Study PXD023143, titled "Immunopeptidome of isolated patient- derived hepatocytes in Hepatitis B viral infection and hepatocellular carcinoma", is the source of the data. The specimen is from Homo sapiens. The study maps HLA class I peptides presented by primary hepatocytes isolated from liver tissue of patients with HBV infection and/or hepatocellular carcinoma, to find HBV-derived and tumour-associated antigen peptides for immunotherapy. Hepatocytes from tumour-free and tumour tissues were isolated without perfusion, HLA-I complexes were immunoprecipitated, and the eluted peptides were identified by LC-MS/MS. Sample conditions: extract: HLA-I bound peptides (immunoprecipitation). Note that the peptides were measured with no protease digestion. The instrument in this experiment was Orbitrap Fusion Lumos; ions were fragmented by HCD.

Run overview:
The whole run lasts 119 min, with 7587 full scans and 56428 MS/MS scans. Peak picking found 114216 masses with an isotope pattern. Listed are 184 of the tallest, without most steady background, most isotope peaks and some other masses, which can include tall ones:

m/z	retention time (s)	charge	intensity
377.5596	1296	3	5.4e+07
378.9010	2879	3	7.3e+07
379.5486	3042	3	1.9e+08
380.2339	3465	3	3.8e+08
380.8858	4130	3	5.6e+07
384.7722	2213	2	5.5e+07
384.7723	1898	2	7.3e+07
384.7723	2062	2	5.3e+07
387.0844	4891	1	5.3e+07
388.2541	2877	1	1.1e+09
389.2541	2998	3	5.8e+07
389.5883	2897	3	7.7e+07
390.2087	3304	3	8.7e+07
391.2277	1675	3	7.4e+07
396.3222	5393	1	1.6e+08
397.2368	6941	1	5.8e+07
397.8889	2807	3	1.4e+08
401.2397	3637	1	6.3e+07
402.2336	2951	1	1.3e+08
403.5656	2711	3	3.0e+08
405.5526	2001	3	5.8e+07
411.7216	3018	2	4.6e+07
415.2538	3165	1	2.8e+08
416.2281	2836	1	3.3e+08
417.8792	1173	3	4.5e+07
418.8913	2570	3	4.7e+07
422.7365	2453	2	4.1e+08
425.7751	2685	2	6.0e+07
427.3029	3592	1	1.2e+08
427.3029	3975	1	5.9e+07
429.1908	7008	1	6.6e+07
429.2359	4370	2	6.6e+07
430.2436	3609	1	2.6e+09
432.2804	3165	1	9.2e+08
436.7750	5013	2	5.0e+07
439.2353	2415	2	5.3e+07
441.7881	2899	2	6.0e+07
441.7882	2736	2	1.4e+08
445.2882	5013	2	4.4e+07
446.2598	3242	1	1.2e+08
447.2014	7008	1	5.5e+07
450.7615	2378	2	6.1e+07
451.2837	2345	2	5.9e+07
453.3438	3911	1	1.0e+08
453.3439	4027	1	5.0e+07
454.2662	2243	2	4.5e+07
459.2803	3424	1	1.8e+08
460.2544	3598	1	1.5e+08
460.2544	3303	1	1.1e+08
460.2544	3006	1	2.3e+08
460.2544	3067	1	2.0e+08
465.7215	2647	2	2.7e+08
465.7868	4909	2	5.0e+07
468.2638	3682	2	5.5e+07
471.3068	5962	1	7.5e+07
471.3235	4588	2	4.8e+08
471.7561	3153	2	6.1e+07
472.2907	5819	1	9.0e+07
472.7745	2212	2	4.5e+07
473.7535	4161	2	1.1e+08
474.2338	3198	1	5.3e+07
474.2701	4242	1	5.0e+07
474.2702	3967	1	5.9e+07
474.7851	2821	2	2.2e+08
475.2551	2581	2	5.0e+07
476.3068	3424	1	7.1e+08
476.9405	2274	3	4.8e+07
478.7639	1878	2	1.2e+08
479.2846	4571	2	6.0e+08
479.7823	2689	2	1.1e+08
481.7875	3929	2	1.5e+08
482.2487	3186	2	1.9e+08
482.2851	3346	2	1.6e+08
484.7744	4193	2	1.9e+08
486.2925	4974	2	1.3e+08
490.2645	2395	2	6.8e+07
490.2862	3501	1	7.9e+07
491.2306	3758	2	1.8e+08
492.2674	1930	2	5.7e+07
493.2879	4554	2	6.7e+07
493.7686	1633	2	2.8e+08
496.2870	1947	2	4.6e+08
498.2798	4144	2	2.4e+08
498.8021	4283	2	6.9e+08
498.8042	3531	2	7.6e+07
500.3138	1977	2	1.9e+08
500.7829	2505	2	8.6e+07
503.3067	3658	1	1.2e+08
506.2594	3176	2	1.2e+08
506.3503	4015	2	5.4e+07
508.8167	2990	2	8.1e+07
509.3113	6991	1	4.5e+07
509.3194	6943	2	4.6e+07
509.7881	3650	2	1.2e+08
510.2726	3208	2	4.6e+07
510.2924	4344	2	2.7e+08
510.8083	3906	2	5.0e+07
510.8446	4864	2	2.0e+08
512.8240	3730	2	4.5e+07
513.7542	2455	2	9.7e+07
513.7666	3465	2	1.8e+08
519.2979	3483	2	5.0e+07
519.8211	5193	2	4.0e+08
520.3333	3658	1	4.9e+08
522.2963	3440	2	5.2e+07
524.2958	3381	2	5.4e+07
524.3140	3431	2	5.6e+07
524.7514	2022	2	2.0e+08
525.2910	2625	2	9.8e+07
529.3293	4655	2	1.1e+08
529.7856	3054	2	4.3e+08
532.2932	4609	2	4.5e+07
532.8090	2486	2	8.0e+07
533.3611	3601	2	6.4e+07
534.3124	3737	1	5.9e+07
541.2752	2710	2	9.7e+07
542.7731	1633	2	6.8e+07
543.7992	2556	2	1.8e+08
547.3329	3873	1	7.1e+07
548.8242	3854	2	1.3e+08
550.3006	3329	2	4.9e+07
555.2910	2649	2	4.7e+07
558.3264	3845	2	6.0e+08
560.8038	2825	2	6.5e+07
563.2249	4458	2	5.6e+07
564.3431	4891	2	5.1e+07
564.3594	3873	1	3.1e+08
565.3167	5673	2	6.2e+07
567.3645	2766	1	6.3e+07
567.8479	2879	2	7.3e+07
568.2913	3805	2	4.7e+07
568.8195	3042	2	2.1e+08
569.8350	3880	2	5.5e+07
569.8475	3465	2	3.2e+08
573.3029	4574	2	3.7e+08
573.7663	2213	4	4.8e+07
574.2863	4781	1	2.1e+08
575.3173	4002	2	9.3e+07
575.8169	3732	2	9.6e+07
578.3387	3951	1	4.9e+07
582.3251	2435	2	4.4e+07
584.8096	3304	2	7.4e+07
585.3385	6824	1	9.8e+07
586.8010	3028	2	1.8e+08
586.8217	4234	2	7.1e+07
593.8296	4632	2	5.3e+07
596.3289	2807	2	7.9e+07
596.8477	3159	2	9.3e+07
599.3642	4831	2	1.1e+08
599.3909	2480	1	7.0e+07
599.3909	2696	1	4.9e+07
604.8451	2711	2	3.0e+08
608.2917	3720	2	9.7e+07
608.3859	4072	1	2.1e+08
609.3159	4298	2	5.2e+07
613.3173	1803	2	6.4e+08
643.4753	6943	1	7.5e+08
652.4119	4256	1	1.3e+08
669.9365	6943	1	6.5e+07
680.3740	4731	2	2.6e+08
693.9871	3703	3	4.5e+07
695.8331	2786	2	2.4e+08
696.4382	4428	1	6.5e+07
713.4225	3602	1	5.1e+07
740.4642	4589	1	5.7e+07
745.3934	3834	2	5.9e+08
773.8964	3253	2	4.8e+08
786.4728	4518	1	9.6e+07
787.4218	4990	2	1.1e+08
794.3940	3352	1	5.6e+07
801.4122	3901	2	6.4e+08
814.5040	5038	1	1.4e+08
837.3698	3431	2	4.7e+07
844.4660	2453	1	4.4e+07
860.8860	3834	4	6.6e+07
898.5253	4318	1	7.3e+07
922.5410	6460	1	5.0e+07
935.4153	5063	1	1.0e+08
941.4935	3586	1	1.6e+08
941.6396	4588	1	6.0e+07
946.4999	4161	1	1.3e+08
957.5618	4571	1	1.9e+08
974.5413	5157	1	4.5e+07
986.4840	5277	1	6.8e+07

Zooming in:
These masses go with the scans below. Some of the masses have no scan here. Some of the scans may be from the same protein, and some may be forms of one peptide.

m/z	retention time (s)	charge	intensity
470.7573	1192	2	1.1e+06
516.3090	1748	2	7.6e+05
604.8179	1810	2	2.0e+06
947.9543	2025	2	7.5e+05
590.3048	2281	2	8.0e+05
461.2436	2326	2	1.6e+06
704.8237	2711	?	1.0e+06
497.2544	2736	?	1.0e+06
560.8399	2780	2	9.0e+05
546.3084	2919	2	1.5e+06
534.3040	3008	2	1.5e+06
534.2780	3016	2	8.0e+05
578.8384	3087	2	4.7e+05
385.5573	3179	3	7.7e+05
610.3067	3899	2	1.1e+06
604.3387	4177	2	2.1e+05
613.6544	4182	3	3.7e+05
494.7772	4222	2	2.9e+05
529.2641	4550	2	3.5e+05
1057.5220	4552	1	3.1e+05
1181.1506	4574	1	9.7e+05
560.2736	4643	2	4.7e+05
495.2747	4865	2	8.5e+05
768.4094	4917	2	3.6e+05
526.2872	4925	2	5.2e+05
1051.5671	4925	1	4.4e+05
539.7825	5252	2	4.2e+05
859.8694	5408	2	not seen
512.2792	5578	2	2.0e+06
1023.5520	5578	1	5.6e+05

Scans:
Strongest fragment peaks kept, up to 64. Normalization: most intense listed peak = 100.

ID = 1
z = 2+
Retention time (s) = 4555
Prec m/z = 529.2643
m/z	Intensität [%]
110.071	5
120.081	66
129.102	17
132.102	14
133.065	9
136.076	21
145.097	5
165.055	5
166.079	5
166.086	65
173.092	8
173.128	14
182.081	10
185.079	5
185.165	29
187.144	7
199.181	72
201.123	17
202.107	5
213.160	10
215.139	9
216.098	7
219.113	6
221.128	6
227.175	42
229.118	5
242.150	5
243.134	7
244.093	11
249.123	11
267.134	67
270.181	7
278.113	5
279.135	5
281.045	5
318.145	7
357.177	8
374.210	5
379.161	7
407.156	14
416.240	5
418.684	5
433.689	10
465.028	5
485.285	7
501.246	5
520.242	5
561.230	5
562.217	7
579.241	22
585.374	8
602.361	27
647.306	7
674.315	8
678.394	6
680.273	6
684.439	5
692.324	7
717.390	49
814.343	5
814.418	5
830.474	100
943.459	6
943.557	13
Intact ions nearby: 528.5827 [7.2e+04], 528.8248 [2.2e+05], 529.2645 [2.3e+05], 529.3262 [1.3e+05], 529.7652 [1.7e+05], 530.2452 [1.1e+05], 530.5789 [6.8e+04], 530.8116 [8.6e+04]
Peptide call: ATYNEIVTF
How sure: strong
Protein: RNA-binding protein FXR1 (FXR1, P51114)
Peak labels:
* 120.081 = imm(F)
* 136.076 = imm(Y)
* 145.097 = a2
* 166.086 = y1
* 173.092 = b2
* 249.123 = y2-H2O
* 267.134 = y2
* 318.145 = b3-H2O
* 357.177 = int(NEI)
* 379.161 = int(TYN)
* 407.156 = int(YNE)
* 520.242 = int(YNEI)
* 561.230 = b5-H2O
* 562.217 = b5-NH3
* 579.241 = b5
* 674.315 = b6-H2O
* 692.324 = b6
Apparently also in the isolation window: LLLDSNIRL, charge 2, m/z 528.82; its peaks: y1 132.102, b2 227.175, y5 602.361, y6 717.390, y7 830.474, y8 943.557

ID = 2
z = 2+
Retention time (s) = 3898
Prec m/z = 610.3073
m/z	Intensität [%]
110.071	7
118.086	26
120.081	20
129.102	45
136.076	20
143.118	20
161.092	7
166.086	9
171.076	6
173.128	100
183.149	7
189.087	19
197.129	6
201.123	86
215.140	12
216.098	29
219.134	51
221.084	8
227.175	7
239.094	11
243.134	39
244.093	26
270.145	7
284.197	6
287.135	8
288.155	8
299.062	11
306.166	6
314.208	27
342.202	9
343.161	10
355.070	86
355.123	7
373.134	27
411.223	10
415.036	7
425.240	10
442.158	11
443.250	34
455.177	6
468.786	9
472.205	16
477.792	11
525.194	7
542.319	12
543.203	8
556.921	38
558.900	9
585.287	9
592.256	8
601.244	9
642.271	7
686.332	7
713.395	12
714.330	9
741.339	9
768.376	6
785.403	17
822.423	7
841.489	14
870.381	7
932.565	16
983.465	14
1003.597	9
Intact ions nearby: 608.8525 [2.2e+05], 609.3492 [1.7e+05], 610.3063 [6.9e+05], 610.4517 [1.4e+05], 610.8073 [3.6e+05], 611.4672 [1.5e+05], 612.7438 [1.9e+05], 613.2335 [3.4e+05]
Peptide call: SLLEVNEESTV
How sure: very strong
Protein: Gamma-interferon-inducible protein 16 (IFI16, Q16666)
Peak labels:
* 118.086 = y1
* 173.128 = a2
* 201.123 = b2
* 219.134 = y2
* 288.155 = y3-H2O
* 306.166 = y3
* 314.208 = b3
* 342.202 = int(LEV)
* 343.161 = int(EVN)
* 355.123 = int(NEE-H2O)
* 373.134 = int(NEE)
* 425.240 = b4-H2O
* 443.250 = b4
* 472.205 = int(EVNE)
* 542.319 = b5
* 768.376 = b7-NH3
* 785.403 = b7
* 983.465 = b9-H2O

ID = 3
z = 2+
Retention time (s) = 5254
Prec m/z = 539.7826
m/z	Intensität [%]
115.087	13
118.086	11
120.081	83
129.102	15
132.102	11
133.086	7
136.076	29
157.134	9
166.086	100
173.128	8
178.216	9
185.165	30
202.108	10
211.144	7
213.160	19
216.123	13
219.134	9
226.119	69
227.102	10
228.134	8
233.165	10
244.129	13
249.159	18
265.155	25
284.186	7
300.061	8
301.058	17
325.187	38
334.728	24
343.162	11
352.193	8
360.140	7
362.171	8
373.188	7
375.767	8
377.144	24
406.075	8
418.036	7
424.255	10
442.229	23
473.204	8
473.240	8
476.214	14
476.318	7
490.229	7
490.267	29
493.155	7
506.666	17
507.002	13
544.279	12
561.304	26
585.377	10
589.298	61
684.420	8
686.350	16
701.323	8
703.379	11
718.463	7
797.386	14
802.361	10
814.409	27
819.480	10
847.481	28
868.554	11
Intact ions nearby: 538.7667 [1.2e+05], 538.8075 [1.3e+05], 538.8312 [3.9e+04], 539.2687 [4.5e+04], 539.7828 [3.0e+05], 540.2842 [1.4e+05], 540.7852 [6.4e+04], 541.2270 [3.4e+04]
Peptide call: VLNDFPQVF
How sure: very strong
Protein: Protein MON2 homolog (MON2, Q7Z3U7)
Peak labels:
* 120.081 = imm(F)
* 166.086 = y1
* 185.165 = a2
* 213.160 = b2
* 265.155 = y2
* 325.187 = int(PQV)
* 343.162 = int(LND)
* 373.188 = int(FPQ)
* 377.144 = int(NDF)
* 442.229 = b4
* 473.240 = y4-NH3
* 490.229 = int(LNDF)
* 490.267 = y4
* 561.304 = a5
* 589.298 = b5
* 686.350 = b6
* 797.386 = b7-NH3
* 814.409 = b7

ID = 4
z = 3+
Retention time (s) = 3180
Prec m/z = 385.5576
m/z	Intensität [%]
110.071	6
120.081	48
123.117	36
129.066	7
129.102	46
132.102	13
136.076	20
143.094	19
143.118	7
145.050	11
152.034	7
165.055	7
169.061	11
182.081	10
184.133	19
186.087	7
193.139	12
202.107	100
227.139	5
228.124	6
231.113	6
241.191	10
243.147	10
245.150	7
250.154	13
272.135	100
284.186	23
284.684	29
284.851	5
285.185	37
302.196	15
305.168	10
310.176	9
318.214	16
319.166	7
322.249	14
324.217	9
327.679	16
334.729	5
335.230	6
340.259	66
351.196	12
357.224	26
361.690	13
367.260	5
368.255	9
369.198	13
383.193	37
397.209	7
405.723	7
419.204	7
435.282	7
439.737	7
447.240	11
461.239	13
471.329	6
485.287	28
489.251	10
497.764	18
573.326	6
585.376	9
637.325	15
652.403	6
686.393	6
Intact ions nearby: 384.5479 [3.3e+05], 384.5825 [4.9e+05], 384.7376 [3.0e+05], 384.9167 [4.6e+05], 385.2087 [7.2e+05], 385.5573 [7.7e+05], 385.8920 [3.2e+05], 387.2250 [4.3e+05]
Peptide call: GQFGIKTLKY
How sure: strong
Protein: Leukocyte surface antigen CD47 (CD47, Q08722)
Peak labels:
* 120.081 = imm(F)
* 136.076 = imm(Y)
* 169.061 = b2-NH3
* 182.081 = y1
* 186.087 = b2
* 310.176 = y2
* 485.287 = y8^2
* 652.403 = y5

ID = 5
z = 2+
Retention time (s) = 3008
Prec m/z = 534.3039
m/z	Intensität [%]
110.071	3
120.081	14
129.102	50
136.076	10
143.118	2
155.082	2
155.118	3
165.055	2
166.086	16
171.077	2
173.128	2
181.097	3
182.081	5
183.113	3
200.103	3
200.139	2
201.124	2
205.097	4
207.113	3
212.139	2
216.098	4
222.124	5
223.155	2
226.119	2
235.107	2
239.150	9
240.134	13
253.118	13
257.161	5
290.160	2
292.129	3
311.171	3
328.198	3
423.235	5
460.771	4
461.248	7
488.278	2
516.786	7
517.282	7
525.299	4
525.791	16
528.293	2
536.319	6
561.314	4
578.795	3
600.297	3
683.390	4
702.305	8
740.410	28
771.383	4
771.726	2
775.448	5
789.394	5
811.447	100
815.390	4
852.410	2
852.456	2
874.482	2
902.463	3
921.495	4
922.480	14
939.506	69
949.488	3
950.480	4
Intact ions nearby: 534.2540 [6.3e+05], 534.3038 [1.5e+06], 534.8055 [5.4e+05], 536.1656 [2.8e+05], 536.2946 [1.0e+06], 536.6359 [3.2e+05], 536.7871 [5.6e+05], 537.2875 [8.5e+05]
Peptide call: KQAGFIRTF
How sure: very strong
Protein: Mitochondrial ornithine transporter 1 (SLC25A15, Q9Y619)
Peak labels:
* 120.081 = imm(F)
* 166.086 = y1
* 200.103 = int(QA)
* 205.097 = int(GF)
* 239.150 = b2-H2O
* 240.134 = b2-NH3
* 257.161 = b2
* 311.171 = b3-NH3
* 328.198 = b3
* 423.235 = y3
* 461.248 = y8-H2O^2
* 525.299 = prec-H2O^2
* 525.791 = prec-NH3^2
* 536.319 = y4
* 683.390 = y5
* 740.410 = y6
* 811.447 = y7
* 921.495 = y8-H2O
* 922.480 = y8-NH3
* 939.506 = y8

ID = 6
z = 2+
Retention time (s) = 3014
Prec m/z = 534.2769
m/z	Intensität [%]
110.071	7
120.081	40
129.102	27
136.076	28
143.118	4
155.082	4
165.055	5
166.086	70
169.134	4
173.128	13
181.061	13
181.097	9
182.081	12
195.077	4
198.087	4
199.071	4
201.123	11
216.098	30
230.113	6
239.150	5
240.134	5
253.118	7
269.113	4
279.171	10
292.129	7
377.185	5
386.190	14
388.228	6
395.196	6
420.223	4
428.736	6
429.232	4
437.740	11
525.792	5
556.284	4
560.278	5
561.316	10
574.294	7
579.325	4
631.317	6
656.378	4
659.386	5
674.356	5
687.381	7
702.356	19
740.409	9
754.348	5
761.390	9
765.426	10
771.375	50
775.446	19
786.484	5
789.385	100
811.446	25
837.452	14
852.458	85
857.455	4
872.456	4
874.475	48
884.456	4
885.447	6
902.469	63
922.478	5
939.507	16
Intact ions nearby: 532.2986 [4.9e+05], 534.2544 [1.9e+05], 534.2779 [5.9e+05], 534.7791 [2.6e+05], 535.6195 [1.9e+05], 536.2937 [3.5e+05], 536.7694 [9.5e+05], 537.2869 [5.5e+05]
Peptide call: SQSTRAASIF
How sure: very strong
Protein: Eukaryotic translation initiation factor 4B (EIF4B, P23588)
Peak labels:
* 120.081 = imm(F)
* 166.086 = y1
* 173.128 = int(SI-CO)
* 198.087 = b2-H2O
* 199.071 = b2-NH3
* 201.123 = int(SI)
* 216.098 = b2
* 230.113 = int(AAS)
* 279.171 = y2
* 386.190 = b8-H2O^2
* 395.196 = b8^2
* 560.278 = b5
* 631.317 = b6
* 674.356 = a7
* 702.356 = b7
* 761.390 = a8
* 765.426 = y7
* 771.375 = b8-H2O
* 789.385 = b8
* 852.458 = y8
* 874.475 = a9
* 884.456 = b9-H2O
* 885.447 = b9-NH3
* 902.469 = b9

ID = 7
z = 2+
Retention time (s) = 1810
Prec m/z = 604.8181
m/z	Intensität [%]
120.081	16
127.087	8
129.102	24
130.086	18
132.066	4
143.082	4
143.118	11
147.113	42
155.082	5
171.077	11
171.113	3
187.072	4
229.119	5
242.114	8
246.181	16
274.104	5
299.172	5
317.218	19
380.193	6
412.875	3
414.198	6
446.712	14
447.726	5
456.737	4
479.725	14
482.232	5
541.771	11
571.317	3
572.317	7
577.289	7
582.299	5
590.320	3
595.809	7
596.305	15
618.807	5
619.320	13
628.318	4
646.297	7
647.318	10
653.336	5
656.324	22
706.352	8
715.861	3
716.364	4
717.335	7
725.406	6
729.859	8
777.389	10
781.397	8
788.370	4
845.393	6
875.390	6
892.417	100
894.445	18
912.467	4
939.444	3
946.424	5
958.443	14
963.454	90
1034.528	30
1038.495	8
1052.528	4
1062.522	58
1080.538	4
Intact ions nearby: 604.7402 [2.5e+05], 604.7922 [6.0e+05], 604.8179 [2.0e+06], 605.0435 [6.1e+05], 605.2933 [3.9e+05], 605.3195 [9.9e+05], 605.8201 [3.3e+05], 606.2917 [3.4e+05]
Peptide call: RIYGESADAVK
How sure: very strong
Protein: RNA-binding protein FXR1 (FXR1, P51114)
Peak labels:
* 129.102 = y1-H2O
* 130.086 = y1-NH3
* 143.118 = int(AV-CO)
* 147.113 = y1
* 171.113 = int(AV)
* 187.072 = int(GE)
* 246.181 = y2
* 274.104 = int(GES)
* 317.218 = y3
* 380.193 = b7-H2O^2
* 446.712 = b8^2
* 482.232 = b9^2
* 590.320 = y6
* 595.809 = prec-H2O^2
* 596.305 = prec-NH3^2
* 619.320 = b5
* 706.352 = b6
* 777.389 = b7
* 875.390 = b8-NH3
* 892.417 = b8
* 939.444 = y9
* 946.424 = b9-NH3
* 963.454 = b9
* 1034.528 = a10
* 1052.528 = y10
* 1062.522 = b10

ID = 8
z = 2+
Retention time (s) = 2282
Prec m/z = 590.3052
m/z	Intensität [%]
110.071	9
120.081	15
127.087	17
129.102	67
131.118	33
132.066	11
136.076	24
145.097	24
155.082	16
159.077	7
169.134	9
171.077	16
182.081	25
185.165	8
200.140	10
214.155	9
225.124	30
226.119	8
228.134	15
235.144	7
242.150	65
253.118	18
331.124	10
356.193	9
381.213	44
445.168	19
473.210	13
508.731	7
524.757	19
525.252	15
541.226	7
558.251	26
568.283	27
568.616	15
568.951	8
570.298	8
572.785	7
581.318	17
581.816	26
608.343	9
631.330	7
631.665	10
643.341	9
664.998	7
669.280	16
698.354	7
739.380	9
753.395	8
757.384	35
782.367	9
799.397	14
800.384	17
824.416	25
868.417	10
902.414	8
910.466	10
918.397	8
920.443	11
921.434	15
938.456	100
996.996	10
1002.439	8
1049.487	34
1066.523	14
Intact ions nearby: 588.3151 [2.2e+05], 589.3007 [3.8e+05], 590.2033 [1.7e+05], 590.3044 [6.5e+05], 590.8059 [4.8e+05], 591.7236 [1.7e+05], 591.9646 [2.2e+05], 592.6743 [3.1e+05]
Peptide call: IQNSENIKAY
How sure: very strong
Protein: Rho guanine nucleotide exchange factor 12 (ARHGEF12, Q9NZN5)
Peak labels:
* 136.076 = imm(Y)
* 182.081 = y1
* 200.140 = int(KA)
* 214.155 = a2
* 225.124 = b2-NH3
* 228.134 = int(NI)
* 242.150 = b2
* 253.118 = y2
* 331.124 = int(NSE)
* 356.193 = b3
* 381.213 = y3
* 445.168 = int(NSEN)
* 524.757 = y9-H2O^2
* 525.252 = y9-NH3^2
* 608.343 = y5
* 669.280 = b6-NH3
* 782.367 = b7-NH3
* 799.397 = b7
* 824.416 = y7
* 910.466 = b8-NH3
* 920.443 = y8-H2O
* 921.434 = y8-NH3
* 938.456 = y8
* 1049.487 = y9-NH3
* 1066.523 = y9

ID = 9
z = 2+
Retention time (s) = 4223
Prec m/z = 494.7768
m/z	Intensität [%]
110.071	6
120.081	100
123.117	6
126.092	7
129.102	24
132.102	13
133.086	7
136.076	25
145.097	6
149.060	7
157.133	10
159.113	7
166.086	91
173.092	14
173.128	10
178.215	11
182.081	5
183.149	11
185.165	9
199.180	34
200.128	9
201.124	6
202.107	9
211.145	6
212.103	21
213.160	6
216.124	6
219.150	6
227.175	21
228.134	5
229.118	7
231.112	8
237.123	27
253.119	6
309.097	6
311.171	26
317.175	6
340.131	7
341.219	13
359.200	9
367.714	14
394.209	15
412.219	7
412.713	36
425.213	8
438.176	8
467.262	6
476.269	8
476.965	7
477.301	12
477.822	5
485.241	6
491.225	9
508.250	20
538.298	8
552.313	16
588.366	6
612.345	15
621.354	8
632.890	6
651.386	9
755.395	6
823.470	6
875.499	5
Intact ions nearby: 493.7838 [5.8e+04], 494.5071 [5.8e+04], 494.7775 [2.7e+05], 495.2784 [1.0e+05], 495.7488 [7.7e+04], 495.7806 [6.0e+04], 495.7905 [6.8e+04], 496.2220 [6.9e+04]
Peptide call: IINPNVTAF
How sure: very strong
Protein: Adenylosuccinate synthetase isozyme 2 (ADSS2, P30520)
Peak labels:
* 120.081 = imm(F)
* 166.086 = y1
* 199.180 = a2
* 227.175 = b2
* 237.123 = y2
* 311.171 = int(PNV)
* 341.219 = b3
* 412.219 = int(PNVT)
* 425.213 = int(NPNV)
* 552.313 = b5
* 651.386 = b6
* 823.470 = b8

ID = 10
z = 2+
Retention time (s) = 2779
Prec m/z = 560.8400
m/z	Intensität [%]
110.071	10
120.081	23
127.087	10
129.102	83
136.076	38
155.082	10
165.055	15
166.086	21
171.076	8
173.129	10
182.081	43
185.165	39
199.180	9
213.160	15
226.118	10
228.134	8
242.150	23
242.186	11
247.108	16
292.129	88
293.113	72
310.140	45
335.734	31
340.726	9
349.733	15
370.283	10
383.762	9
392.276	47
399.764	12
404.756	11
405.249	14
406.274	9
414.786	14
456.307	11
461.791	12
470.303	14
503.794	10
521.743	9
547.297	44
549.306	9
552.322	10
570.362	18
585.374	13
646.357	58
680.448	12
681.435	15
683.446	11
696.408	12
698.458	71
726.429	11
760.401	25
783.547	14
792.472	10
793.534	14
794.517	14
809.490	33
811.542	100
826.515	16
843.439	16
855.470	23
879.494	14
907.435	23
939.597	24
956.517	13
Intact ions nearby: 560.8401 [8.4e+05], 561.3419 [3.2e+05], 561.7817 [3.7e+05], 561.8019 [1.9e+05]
Peptide call: KLKNTLIQY
How sure: very strong
Protein: StAR-related lipid transfer protein 4 (STARD4, Q96DR4)
Peak labels:
* 136.076 = imm(Y)
* 182.081 = y1
* 242.186 = b2
* 292.129 = y2-H2O
* 293.113 = y2-NH3
* 310.140 = y2
* 340.726 = b6-H2O^2
* 349.733 = b6^2
* 370.283 = b3
* 406.274 = b7^2
* 461.791 = b8-NH3^2
* 470.303 = b8^2
* 552.322 = prec-NH3^2
* 585.374 = b5
* 680.448 = b6-H2O
* 681.435 = b6-NH3
* 698.458 = b6
* 783.547 = a7
* 793.534 = b7-H2O
* 794.517 = b7-NH3
* 811.542 = b7
* 879.494 = y7
* 939.597 = b8

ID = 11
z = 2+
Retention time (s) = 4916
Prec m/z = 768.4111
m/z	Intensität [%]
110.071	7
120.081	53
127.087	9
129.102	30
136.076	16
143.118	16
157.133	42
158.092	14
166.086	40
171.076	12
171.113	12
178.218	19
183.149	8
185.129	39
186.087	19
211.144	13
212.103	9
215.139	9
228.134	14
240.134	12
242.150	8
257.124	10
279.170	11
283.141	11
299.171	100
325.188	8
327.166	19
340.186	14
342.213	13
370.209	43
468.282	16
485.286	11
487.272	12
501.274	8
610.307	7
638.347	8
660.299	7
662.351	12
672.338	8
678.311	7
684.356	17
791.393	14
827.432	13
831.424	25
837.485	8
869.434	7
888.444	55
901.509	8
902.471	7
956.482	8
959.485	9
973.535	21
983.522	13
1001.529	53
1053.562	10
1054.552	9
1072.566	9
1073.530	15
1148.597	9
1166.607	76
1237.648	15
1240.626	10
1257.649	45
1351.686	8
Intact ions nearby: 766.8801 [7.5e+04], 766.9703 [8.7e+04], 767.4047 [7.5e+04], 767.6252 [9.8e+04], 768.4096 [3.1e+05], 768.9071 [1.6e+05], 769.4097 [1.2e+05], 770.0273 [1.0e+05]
Peptide call: ALNAPIEKTDFGIF
How sure: very strong
Protein: Methylcrotonoyl-CoA carboxylase beta chain, mitochondrial (MCCC2, Q9HCC0)
Peak labels:
* 120.081 = imm(F)
* 143.118 = int(GI-CO)
* 157.133 = a2
* 158.092 = int(NA-CO)
* 166.086 = y1
* 171.113 = int(GI)
* 183.149 = int(PI-CO)
* 185.129 = b2
* 186.087 = int(NA)
* 211.144 = int(PI)
* 228.134 = int(LN)
* 279.170 = y2
* 283.141 = int(NAP)
* 299.171 = b3
* 340.186 = int(PIE)
* 342.213 = a4
* 370.209 = b4
* 468.282 = int(PIEK)
* 684.356 = int(PIEKTD)
* 827.432 = y7
* 837.485 = b8
* 956.482 = y8
* 1053.562 = b10
* 1148.597 = y10-H2O
* 1166.607 = y10
* 1237.648 = y11
* 1240.626 = b12-NH3
* 1257.649 = b12
* 1351.686 = y12

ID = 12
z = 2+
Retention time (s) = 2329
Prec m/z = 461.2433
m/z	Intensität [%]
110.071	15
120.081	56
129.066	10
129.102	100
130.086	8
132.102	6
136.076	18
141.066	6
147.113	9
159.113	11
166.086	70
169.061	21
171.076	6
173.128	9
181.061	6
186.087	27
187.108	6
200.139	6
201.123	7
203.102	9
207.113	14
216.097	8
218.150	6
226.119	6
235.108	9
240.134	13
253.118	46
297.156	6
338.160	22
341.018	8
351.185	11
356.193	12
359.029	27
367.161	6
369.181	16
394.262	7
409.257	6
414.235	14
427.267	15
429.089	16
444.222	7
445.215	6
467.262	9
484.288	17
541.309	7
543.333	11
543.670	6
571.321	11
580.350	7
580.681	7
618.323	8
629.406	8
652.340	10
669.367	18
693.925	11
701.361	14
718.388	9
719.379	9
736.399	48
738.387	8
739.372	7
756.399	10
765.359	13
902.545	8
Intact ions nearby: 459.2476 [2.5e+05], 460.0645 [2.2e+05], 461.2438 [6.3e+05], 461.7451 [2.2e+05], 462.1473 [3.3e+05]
Peptide call: GQKLGGQSF
How sure: very strong
Protein: KICSTOR subunit 2 (KICS2, Q96MD2)
Peak labels:
* 120.081 = imm(F)
* 166.086 = y1
* 169.061 = b2-NH3
* 186.087 = b2
* 216.097 = int(QS)
* 235.108 = y2-H2O
* 253.118 = y2
* 297.156 = b3-NH3
* 356.193 = int(LGGQ)
* 409.257 = b4-H2O
* 427.267 = b4
* 467.262 = b5-NH3
* 484.288 = b5
* 541.309 = b6
* 652.340 = b7-NH3
* 669.367 = b7
* 718.388 = y7-H2O
* 719.379 = y7-NH3
* 736.399 = y7
* 738.387 = b8-H2O
* 739.372 = b8-NH3
* 756.399 = b8

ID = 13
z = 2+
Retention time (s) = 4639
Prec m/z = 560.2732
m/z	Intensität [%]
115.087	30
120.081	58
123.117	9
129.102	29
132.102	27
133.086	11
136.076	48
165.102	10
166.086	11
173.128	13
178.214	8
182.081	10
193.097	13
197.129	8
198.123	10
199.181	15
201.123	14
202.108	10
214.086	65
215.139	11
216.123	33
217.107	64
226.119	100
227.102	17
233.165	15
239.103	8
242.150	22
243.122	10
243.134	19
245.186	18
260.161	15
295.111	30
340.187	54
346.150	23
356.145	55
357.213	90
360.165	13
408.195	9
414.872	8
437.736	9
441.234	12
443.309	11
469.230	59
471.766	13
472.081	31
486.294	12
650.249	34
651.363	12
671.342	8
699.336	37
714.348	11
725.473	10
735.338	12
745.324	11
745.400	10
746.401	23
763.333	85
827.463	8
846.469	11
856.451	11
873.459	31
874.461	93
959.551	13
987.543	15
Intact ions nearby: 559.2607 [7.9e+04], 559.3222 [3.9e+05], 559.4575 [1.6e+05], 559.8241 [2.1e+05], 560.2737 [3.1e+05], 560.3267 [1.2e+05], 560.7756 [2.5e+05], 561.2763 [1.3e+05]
Peptide call: FM(ox)PEELPQL
How sure: strong
Protein: Threonine synthase-like 2 (THNSL2, Q86YJ6)
Peak labels:
* 120.081 = imm(F)
* 132.102 = y1
* 242.150 = y2-H2O
* 243.134 = y2-NH3
* 260.161 = y2
* 295.111 = b2
* 340.187 = y3-NH3
* 356.145 = int(PEE)
* 357.213 = y3
* 469.230 = int(PEEL)
* 650.249 = b5
* 699.336 = b6-CH4SO
* 735.338 = a6
* 745.324 = b6-H2O
* 763.333 = b6

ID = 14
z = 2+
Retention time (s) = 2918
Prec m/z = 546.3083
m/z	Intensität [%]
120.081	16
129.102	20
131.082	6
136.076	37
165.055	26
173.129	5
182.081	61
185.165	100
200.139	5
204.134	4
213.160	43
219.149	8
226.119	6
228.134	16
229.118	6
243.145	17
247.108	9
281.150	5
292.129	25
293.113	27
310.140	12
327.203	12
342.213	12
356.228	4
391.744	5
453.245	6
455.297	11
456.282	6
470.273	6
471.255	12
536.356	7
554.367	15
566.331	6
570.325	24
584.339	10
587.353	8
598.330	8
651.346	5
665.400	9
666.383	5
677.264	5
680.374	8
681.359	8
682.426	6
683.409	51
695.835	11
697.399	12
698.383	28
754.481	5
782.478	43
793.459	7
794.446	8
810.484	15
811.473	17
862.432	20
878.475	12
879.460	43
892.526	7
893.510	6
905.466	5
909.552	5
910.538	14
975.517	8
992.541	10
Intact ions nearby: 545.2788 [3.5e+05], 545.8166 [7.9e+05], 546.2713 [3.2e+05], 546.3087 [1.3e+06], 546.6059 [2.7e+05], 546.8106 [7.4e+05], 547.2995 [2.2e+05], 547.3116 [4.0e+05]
Peptide call: VLNKVEVQY
How sure: very strong
Protein: Adenylosuccinate synthetase isozyme 2 (ADSS2, P30520)
Peak labels:
* 136.076 = imm(Y)
* 182.081 = y1
* 185.165 = a2
* 200.139 = int(LN-CO)
* 213.160 = b2
* 219.149 = b4-H2O^2
* 228.134 = int(LN)
* 229.118 = int(VE)
* 243.145 = int(NK)
* 292.129 = y2-H2O
* 293.113 = y2-NH3
* 310.140 = y2
* 327.203 = b3
* 342.213 = int(NKV)
* 356.228 = int(LNK)
* 391.744 = b7^2
* 455.297 = b4
* 456.282 = int(KVEV)
* 471.255 = int(NKVE)
* 536.356 = b5-H2O
* 554.367 = b5
* 665.400 = b6-H2O
* 666.383 = b6-NH3
* 683.409 = b6
* 754.481 = a7
* 782.478 = b7
* 862.432 = y7-NH3
* 879.460 = y7
* 892.526 = b8-H2O
* 893.510 = b8-NH3
* 910.538 = b8
* 975.517 = y8-NH3
* 992.541 = y8

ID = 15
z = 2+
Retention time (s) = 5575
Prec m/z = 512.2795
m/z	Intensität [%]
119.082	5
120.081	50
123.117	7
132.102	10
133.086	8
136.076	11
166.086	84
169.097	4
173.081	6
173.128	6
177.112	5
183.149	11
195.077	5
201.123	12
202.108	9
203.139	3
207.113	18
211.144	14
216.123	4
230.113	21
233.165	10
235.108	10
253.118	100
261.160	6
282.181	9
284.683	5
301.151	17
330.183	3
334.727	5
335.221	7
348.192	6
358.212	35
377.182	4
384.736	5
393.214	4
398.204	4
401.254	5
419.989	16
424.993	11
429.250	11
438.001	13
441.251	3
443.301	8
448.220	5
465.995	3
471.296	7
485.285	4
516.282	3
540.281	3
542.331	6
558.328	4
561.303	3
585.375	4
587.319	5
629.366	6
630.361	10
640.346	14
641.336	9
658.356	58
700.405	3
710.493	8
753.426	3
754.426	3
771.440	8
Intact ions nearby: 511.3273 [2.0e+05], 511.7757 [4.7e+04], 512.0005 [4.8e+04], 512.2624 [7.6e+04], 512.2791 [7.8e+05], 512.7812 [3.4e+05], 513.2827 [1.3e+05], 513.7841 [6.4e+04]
Peptide call: TQAPIFISF
How sure: very strong
Protein: Mitochondrial inner membrane protein OXA1L (OXA1L, Q15070)
Peak labels:
* 120.081 = imm(F)
* 166.086 = y1
* 169.097 = int(AP)
* 173.128 = int(IS-CO)
* 183.149 = int(PI-CO)
* 201.123 = int(IS)
* 211.144 = int(PI)
* 230.113 = b2
* 233.165 = int(IF-CO)
* 235.108 = y2-H2O
* 253.118 = y2
* 261.160 = int(IF)
* 282.181 = int(API)
* 301.151 = b3
* 348.192 = y3-H2O
* 358.212 = int(PIF)
* 398.204 = b4
* 429.250 = int(APIF)
* 471.296 = int(PIFI)
* 558.328 = int(PIFIS)
* 630.361 = a6
* 640.346 = b6-H2O
* 658.356 = b6
* 753.426 = b7-H2O
* 771.440 = b7

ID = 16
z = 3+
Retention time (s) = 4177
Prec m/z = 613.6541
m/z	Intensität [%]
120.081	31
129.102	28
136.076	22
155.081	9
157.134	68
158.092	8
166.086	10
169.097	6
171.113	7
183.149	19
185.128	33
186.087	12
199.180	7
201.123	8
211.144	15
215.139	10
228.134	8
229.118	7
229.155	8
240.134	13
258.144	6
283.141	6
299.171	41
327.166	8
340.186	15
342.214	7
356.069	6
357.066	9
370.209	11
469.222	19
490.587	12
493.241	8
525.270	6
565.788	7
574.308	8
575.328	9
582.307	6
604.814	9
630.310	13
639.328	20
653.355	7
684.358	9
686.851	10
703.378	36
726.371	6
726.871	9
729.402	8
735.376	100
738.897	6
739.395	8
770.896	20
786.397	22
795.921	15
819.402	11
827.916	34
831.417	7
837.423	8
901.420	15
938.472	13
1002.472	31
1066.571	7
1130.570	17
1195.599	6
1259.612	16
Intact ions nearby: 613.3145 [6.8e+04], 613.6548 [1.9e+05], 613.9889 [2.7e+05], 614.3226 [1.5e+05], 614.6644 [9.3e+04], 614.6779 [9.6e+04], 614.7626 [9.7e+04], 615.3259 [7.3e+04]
Compared with scan 11, the neutral mass is about 303.13 Da heavier. Recurring here: scan 11's b2, b3 and b4. Moved by the same mass: that scan's y1 to 469.222 (y3 here), y2 to 582.307 (y4 here), y7 to 1130.570 (y9 here), y8 to 1259.612 (y10 here).
Peptide call: ALNAPIEKTDFGIFRM(ox)
How sure: very strong
Protein: Methylcrotonoyl-CoA carboxylase beta chain, mitochondrial (MCCC2, Q9HCC0)
Peak labels:
* 120.081 = imm(F)
* 157.134 = a2
* 158.092 = int(NA-CO)
* 169.097 = int(AP)
* 171.113 = int(GI)
* 183.149 = int(PI-CO)
* 185.128 = b2
* 186.087 = int(NA)
* 211.144 = int(PI)
* 228.134 = int(LN)
* 240.134 = int(EK-H2O)
* 258.144 = int(EK)
* 283.141 = y4-NH3^2
* 299.171 = b3
* 340.186 = int(PIE)
* 342.214 = a4
* 370.209 = b4
* 469.222 = y3
* 565.788 = y9^2
* 575.328 = y5-CH4SO
* 582.307 = y4
* 630.310 = y10^2
* 639.328 = y5
* 684.358 = int(PIEKTD)
* 686.851 = y11^2
* 703.378 = y12-CH4SO^2
* 726.371 = y12-H2O^2
* 726.871 = y12-H2O^2+i
* 735.376 = y12^2
* 738.897 = y13-CH4SO^2
* 739.395 = y13-CH4SO^2+i
* 770.896 = y13^2
* 786.397 = y6
* 795.921 = y14-CH4SO^2
* 819.402 = y14-NH3^2
* 827.916 = y14^2
* 837.423 = y7-CH4SO
* 901.420 = y7
* 938.472 = y8-CH4SO
* 1002.472 = y8
* 1066.571 = y9-CH4SO
* 1130.570 = y9
* 1259.612 = y10

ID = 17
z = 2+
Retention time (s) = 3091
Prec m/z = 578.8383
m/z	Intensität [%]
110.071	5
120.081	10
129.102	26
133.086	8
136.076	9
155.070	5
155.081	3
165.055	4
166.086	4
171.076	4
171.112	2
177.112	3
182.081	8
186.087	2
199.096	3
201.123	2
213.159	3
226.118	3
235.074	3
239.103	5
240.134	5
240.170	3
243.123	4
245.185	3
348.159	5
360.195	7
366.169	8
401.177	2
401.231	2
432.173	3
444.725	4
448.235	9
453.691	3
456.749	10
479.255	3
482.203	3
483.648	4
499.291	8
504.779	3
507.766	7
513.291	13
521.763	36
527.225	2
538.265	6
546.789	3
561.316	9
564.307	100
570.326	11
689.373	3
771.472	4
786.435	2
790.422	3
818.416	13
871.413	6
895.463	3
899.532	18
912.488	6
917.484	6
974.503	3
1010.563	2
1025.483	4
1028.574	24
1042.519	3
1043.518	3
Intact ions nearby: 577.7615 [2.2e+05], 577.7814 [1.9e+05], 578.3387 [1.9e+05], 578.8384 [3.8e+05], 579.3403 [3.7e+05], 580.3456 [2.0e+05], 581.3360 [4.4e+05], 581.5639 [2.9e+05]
Peptide call: KEQERLQLL
How sure: very strong
Protein: Rho guanine nucleotide exchange factor 12 (ARHGEF12, Q9NZN5)
Peak labels:
* 240.134 = b2-H2O
* 245.185 = y2
* 448.235 = b7-NH3^2
* 456.749 = b7^2
* 504.779 = b8-NH3^2
* 513.291 = b8^2
* 570.326 = prec-NH3^2
* 771.472 = y6
* 895.463 = b7-NH3
* 899.532 = y7
* 912.488 = b7
* 1010.563 = y8-H2O
* 1028.574 = y8

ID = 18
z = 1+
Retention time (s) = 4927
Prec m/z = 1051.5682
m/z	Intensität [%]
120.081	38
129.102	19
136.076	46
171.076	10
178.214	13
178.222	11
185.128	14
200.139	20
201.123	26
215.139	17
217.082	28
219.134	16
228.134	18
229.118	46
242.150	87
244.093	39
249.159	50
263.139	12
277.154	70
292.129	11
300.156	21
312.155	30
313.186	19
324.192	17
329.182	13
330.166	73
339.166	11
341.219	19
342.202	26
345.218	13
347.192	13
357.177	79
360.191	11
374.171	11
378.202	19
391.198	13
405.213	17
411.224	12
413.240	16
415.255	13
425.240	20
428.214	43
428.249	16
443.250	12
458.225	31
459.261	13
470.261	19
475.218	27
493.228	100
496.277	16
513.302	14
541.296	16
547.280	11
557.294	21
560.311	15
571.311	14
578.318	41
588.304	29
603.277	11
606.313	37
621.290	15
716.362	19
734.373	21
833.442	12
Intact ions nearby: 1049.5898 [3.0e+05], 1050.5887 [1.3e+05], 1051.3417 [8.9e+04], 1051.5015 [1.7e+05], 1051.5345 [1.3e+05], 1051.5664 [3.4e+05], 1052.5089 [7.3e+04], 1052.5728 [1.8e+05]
Peptide call: YLTDLQVSL
How sure: very strong
Protein: Nuclear factor erythroid 2-related factor 3 (NFE2L3, Q9Y4A8)
Peak labels:
* 136.076 = imm(Y)
* 201.123 = y2-H2O
* 219.134 = y2
* 249.159 = a2
* 277.154 = b2
* 312.155 = int(LTD-H2O)
* 330.166 = int(LTD)
* 341.219 = int(LQV)
* 357.177 = int(DLQ)
* 378.202 = b3
* 428.249 = y4-H2O
* 443.250 = int(LTDL)
* 458.225 = int(TDLQ)
* 475.218 = b4-H2O
* 493.228 = b4
* 578.318 = a5
* 588.304 = b5-H2O
* 606.313 = b5
* 716.362 = b6-H2O
* 734.373 = b6
* 833.442 = b7

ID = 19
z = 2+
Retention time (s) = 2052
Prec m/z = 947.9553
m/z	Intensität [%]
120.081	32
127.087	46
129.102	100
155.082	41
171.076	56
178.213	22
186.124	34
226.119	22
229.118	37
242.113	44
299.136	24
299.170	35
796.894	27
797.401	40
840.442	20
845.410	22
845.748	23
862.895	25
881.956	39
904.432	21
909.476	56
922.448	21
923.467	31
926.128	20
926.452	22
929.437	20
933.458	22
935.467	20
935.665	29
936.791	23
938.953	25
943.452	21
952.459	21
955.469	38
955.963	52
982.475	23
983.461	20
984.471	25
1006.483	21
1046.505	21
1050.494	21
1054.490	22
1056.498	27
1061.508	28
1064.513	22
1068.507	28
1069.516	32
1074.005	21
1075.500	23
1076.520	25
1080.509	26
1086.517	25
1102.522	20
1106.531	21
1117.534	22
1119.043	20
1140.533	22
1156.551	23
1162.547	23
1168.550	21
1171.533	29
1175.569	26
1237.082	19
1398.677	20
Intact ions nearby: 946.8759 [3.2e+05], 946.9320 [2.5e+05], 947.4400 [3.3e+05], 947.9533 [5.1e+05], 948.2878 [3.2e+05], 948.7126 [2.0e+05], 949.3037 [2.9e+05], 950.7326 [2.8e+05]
Peptide call: none found

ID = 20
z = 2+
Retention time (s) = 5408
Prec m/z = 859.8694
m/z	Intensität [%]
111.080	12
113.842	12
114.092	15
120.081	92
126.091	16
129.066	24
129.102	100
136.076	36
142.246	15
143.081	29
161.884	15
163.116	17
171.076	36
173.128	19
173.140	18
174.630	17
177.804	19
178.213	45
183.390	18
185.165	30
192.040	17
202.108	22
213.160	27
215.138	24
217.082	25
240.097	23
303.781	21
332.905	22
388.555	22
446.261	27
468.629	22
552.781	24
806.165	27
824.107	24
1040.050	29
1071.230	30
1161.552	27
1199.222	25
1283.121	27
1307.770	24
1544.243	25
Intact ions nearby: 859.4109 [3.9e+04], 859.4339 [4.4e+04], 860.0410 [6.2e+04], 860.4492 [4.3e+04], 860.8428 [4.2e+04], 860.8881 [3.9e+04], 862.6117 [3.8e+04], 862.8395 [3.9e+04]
Peptide call: no confident match

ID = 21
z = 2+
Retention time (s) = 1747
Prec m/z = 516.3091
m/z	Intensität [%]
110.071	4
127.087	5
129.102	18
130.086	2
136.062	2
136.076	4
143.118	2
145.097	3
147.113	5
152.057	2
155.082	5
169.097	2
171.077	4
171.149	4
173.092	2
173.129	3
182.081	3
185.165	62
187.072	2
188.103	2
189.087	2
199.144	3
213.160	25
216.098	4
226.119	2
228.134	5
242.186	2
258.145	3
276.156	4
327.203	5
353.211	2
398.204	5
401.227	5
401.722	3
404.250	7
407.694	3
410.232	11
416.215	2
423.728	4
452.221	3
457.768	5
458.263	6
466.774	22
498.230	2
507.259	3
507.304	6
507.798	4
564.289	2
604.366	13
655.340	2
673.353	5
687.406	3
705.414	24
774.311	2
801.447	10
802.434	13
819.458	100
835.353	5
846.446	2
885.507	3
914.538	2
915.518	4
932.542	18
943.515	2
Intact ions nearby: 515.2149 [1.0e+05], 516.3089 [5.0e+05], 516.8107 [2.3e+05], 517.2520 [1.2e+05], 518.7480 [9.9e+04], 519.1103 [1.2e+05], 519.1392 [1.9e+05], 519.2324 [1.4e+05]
Peptide call: VLNTSLKEK
How sure: very strong
Protein: Gamma-interferon-inducible protein 16 (IFI16, Q16666)
Peak labels:
* 129.102 = y1-H2O
* 130.086 = y1-NH3
* 147.113 = y1
* 171.077 = int(TS-H2O)
* 185.165 = a2
* 188.103 = int(NT-CO)
* 189.087 = int(TS)
* 213.160 = b2
* 216.098 = int(NT)
* 228.134 = int(LN)
* 242.186 = int(LK)
* 258.145 = y2-H2O
* 276.156 = y2
* 327.203 = b3
* 353.211 = y6^2
* 401.227 = y7-H2O^2
* 401.722 = y7-NH3^2
* 404.250 = y3
* 410.232 = y7^2
* 416.215 = int(LNTS)
* 457.768 = y8-H2O^2
* 458.263 = y8-NH3^2
* 466.774 = y8^2
* 507.304 = prec-H2O^2
* 507.798 = prec-NH3^2
* 604.366 = y5
* 687.406 = y6-H2O
* 705.414 = y6
* 801.447 = y7-H2O
* 802.434 = y7-NH3
* 819.458 = y7
* 885.507 = b8
* 914.538 = y8-H2O
* 915.518 = y8-NH3
* 932.542 = y8

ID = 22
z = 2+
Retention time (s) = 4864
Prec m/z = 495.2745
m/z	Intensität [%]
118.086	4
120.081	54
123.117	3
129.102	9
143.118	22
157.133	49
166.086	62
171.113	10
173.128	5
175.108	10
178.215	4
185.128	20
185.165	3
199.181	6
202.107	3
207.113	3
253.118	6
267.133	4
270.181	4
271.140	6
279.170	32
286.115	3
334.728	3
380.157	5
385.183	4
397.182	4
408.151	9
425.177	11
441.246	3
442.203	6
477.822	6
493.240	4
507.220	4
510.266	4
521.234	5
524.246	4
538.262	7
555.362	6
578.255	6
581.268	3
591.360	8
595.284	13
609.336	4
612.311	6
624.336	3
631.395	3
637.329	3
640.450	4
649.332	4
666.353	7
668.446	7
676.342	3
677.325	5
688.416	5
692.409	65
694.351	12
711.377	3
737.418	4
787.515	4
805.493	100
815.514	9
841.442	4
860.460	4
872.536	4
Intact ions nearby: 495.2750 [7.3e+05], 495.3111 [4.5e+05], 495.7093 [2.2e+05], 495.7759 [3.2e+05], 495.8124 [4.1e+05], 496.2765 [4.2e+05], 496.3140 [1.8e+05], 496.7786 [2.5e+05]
Peptide call: GIVGNNGVLF
How sure: very strong
Protein: Methylcrotonoyl-CoA carboxylase beta chain, mitochondrial (MCCC2, Q9HCC0)
Peak labels:
* 120.081 = imm(F)
* 143.118 = a2
* 166.086 = y1
* 171.113 = b2
* 270.181 = b3
* 271.140 = int(VGN)
* 279.170 = y2
* 286.115 = int(GNN)
* 385.183 = int(VGNN)
* 441.246 = b5
* 538.262 = b6-NH3
* 595.284 = b7-NH3
* 612.311 = b7
* 694.351 = b8-NH3
* 711.377 = b8

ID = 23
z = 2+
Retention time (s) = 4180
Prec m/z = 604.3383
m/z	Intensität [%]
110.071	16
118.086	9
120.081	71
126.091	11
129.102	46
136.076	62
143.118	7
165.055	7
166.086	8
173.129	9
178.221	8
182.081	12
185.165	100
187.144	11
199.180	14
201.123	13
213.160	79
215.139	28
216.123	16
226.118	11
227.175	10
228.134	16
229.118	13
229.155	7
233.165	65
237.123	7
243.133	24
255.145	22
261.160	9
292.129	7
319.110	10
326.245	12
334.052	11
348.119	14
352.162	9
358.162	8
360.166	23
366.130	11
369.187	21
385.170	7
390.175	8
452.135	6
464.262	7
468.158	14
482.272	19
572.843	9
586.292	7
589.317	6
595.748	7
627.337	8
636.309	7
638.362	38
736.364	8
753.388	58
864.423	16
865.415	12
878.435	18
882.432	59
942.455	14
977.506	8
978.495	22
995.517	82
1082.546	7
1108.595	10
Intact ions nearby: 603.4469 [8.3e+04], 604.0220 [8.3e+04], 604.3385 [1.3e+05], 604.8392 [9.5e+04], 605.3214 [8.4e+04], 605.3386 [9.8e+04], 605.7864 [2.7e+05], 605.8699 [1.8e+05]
Peptide call: VLLEDGVLNHV
How sure: very strong
Protein: Rap guanine nucleotide exchange factor 4 (RAPGEF4, Q8WZA2)
Peak labels:
* 110.071 = imm(H)
* 118.086 = y1
* 185.165 = a2
* 199.180 = int(LL-CO)
* 213.160 = b2
* 215.139 = int(LE-CO)
* 227.175 = int(LL)
* 228.134 = int(LN)
* 243.133 = int(LE)
* 255.145 = y2
* 326.245 = b3
* 352.162 = y3-NH3
* 358.162 = int(LED)
* 369.187 = y3
* 464.262 = y4-H2O
* 482.272 = y4
* 627.337 = b6
* 638.362 = y6
* 736.364 = y7-NH3
* 753.388 = y7
* 864.423 = y8-H2O
* 882.432 = y8
* 977.506 = y9-H2O
* 978.495 = y9-NH3
* 995.517 = y9
* 1108.595 = y10

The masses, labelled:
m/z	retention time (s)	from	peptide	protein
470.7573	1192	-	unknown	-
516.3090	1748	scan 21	VLNTSLKEK	IFI16
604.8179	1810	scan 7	RIYGESADAVK	FXR1
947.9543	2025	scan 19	unknown	-
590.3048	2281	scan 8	IQNSENIKAY	ARHGEF12
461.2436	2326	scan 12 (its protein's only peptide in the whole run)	GQKLGGQSF	KICS2 (rests on one peptide)
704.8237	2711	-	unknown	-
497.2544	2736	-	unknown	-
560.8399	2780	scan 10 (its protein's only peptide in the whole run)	KLKNTLIQY	STARD4 (rests on one peptide)
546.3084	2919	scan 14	VLNKVEVQY	ADSS2
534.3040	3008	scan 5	KQAGFIRTF	SLC25A15
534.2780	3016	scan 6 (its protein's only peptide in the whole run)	SQSTRAASIF	EIF4B (rests on one peptide)
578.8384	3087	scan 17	KEQERLQLL	ARHGEF12
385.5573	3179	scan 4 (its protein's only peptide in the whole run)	GQFGIKTLKY	CD47 (rests on one peptide)
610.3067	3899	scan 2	SLLEVNEESTV	IFI16
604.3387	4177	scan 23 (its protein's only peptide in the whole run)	VLLEDGVLNHV	RAPGEF4 (rests on one peptide)
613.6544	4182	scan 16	ALNAPIEKTDFGIFRM(ox)	MCCC2
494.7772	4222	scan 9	IINPNVTAF	ADSS2
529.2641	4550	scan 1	ATYNEIVTF	FXR1
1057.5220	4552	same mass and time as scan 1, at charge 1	ATYNEIVTF	FXR1
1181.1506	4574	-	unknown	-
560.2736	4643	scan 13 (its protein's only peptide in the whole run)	FM(ox)PEELPQL	THNSL2 (rests on one peptide)
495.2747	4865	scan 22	GIVGNNGVLF	MCCC2
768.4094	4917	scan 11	ALNAPIEKTDFGIF	MCCC2
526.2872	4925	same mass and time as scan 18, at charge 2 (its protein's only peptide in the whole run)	YLTDLQVSL	NFE2L3 (rests on one peptide)
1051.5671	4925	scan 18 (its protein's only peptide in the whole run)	YLTDLQVSL	NFE2L3 (rests on one peptide)
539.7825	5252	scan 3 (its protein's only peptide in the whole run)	VLNDFPQVF	MON2 (rests on one peptide)
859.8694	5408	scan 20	unknown	-
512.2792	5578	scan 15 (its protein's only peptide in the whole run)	TQAPIFISF	OXA1L (rests on one peptide)
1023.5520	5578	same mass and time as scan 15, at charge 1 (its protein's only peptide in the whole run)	TQAPIFISF	OXA1L (rests on one peptide)

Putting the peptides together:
- Scans 1 and 7: 2 peptides of RNA-binding protein FXR1 (FXR1, P51114). These scans cover residues 101-109 and 263-273 of its 621 residues.
- Scans 2 and 21: 2 peptides of Gamma-interferon-inducible protein 16 (IFI16, Q16666). These scans cover residues 244-252 and 269-279 of its 785 residues.
- Scans 8 and 17: 2 peptides of Rho guanine nucleotide exchange factor 12 (ARHGEF12, Q9NZN5). These scans cover residues 215-223 and 1297-1306 of its 1544 residues.
- Scans 9 and 14: 2 peptides of Adenylosuccinate synthetase isozyme 2 (ADSS2, P30520). These scans cover residues 86-94 and 394-402 of its 456 residues.
- Scans 11, 16 and 22: 3 peptides of Methylcrotonoyl-CoA carboxylase beta chain, mitochondrial (MCCC2, Q9HCC0). These scans cover residues 368-377 and 548-563 of its 563 residues.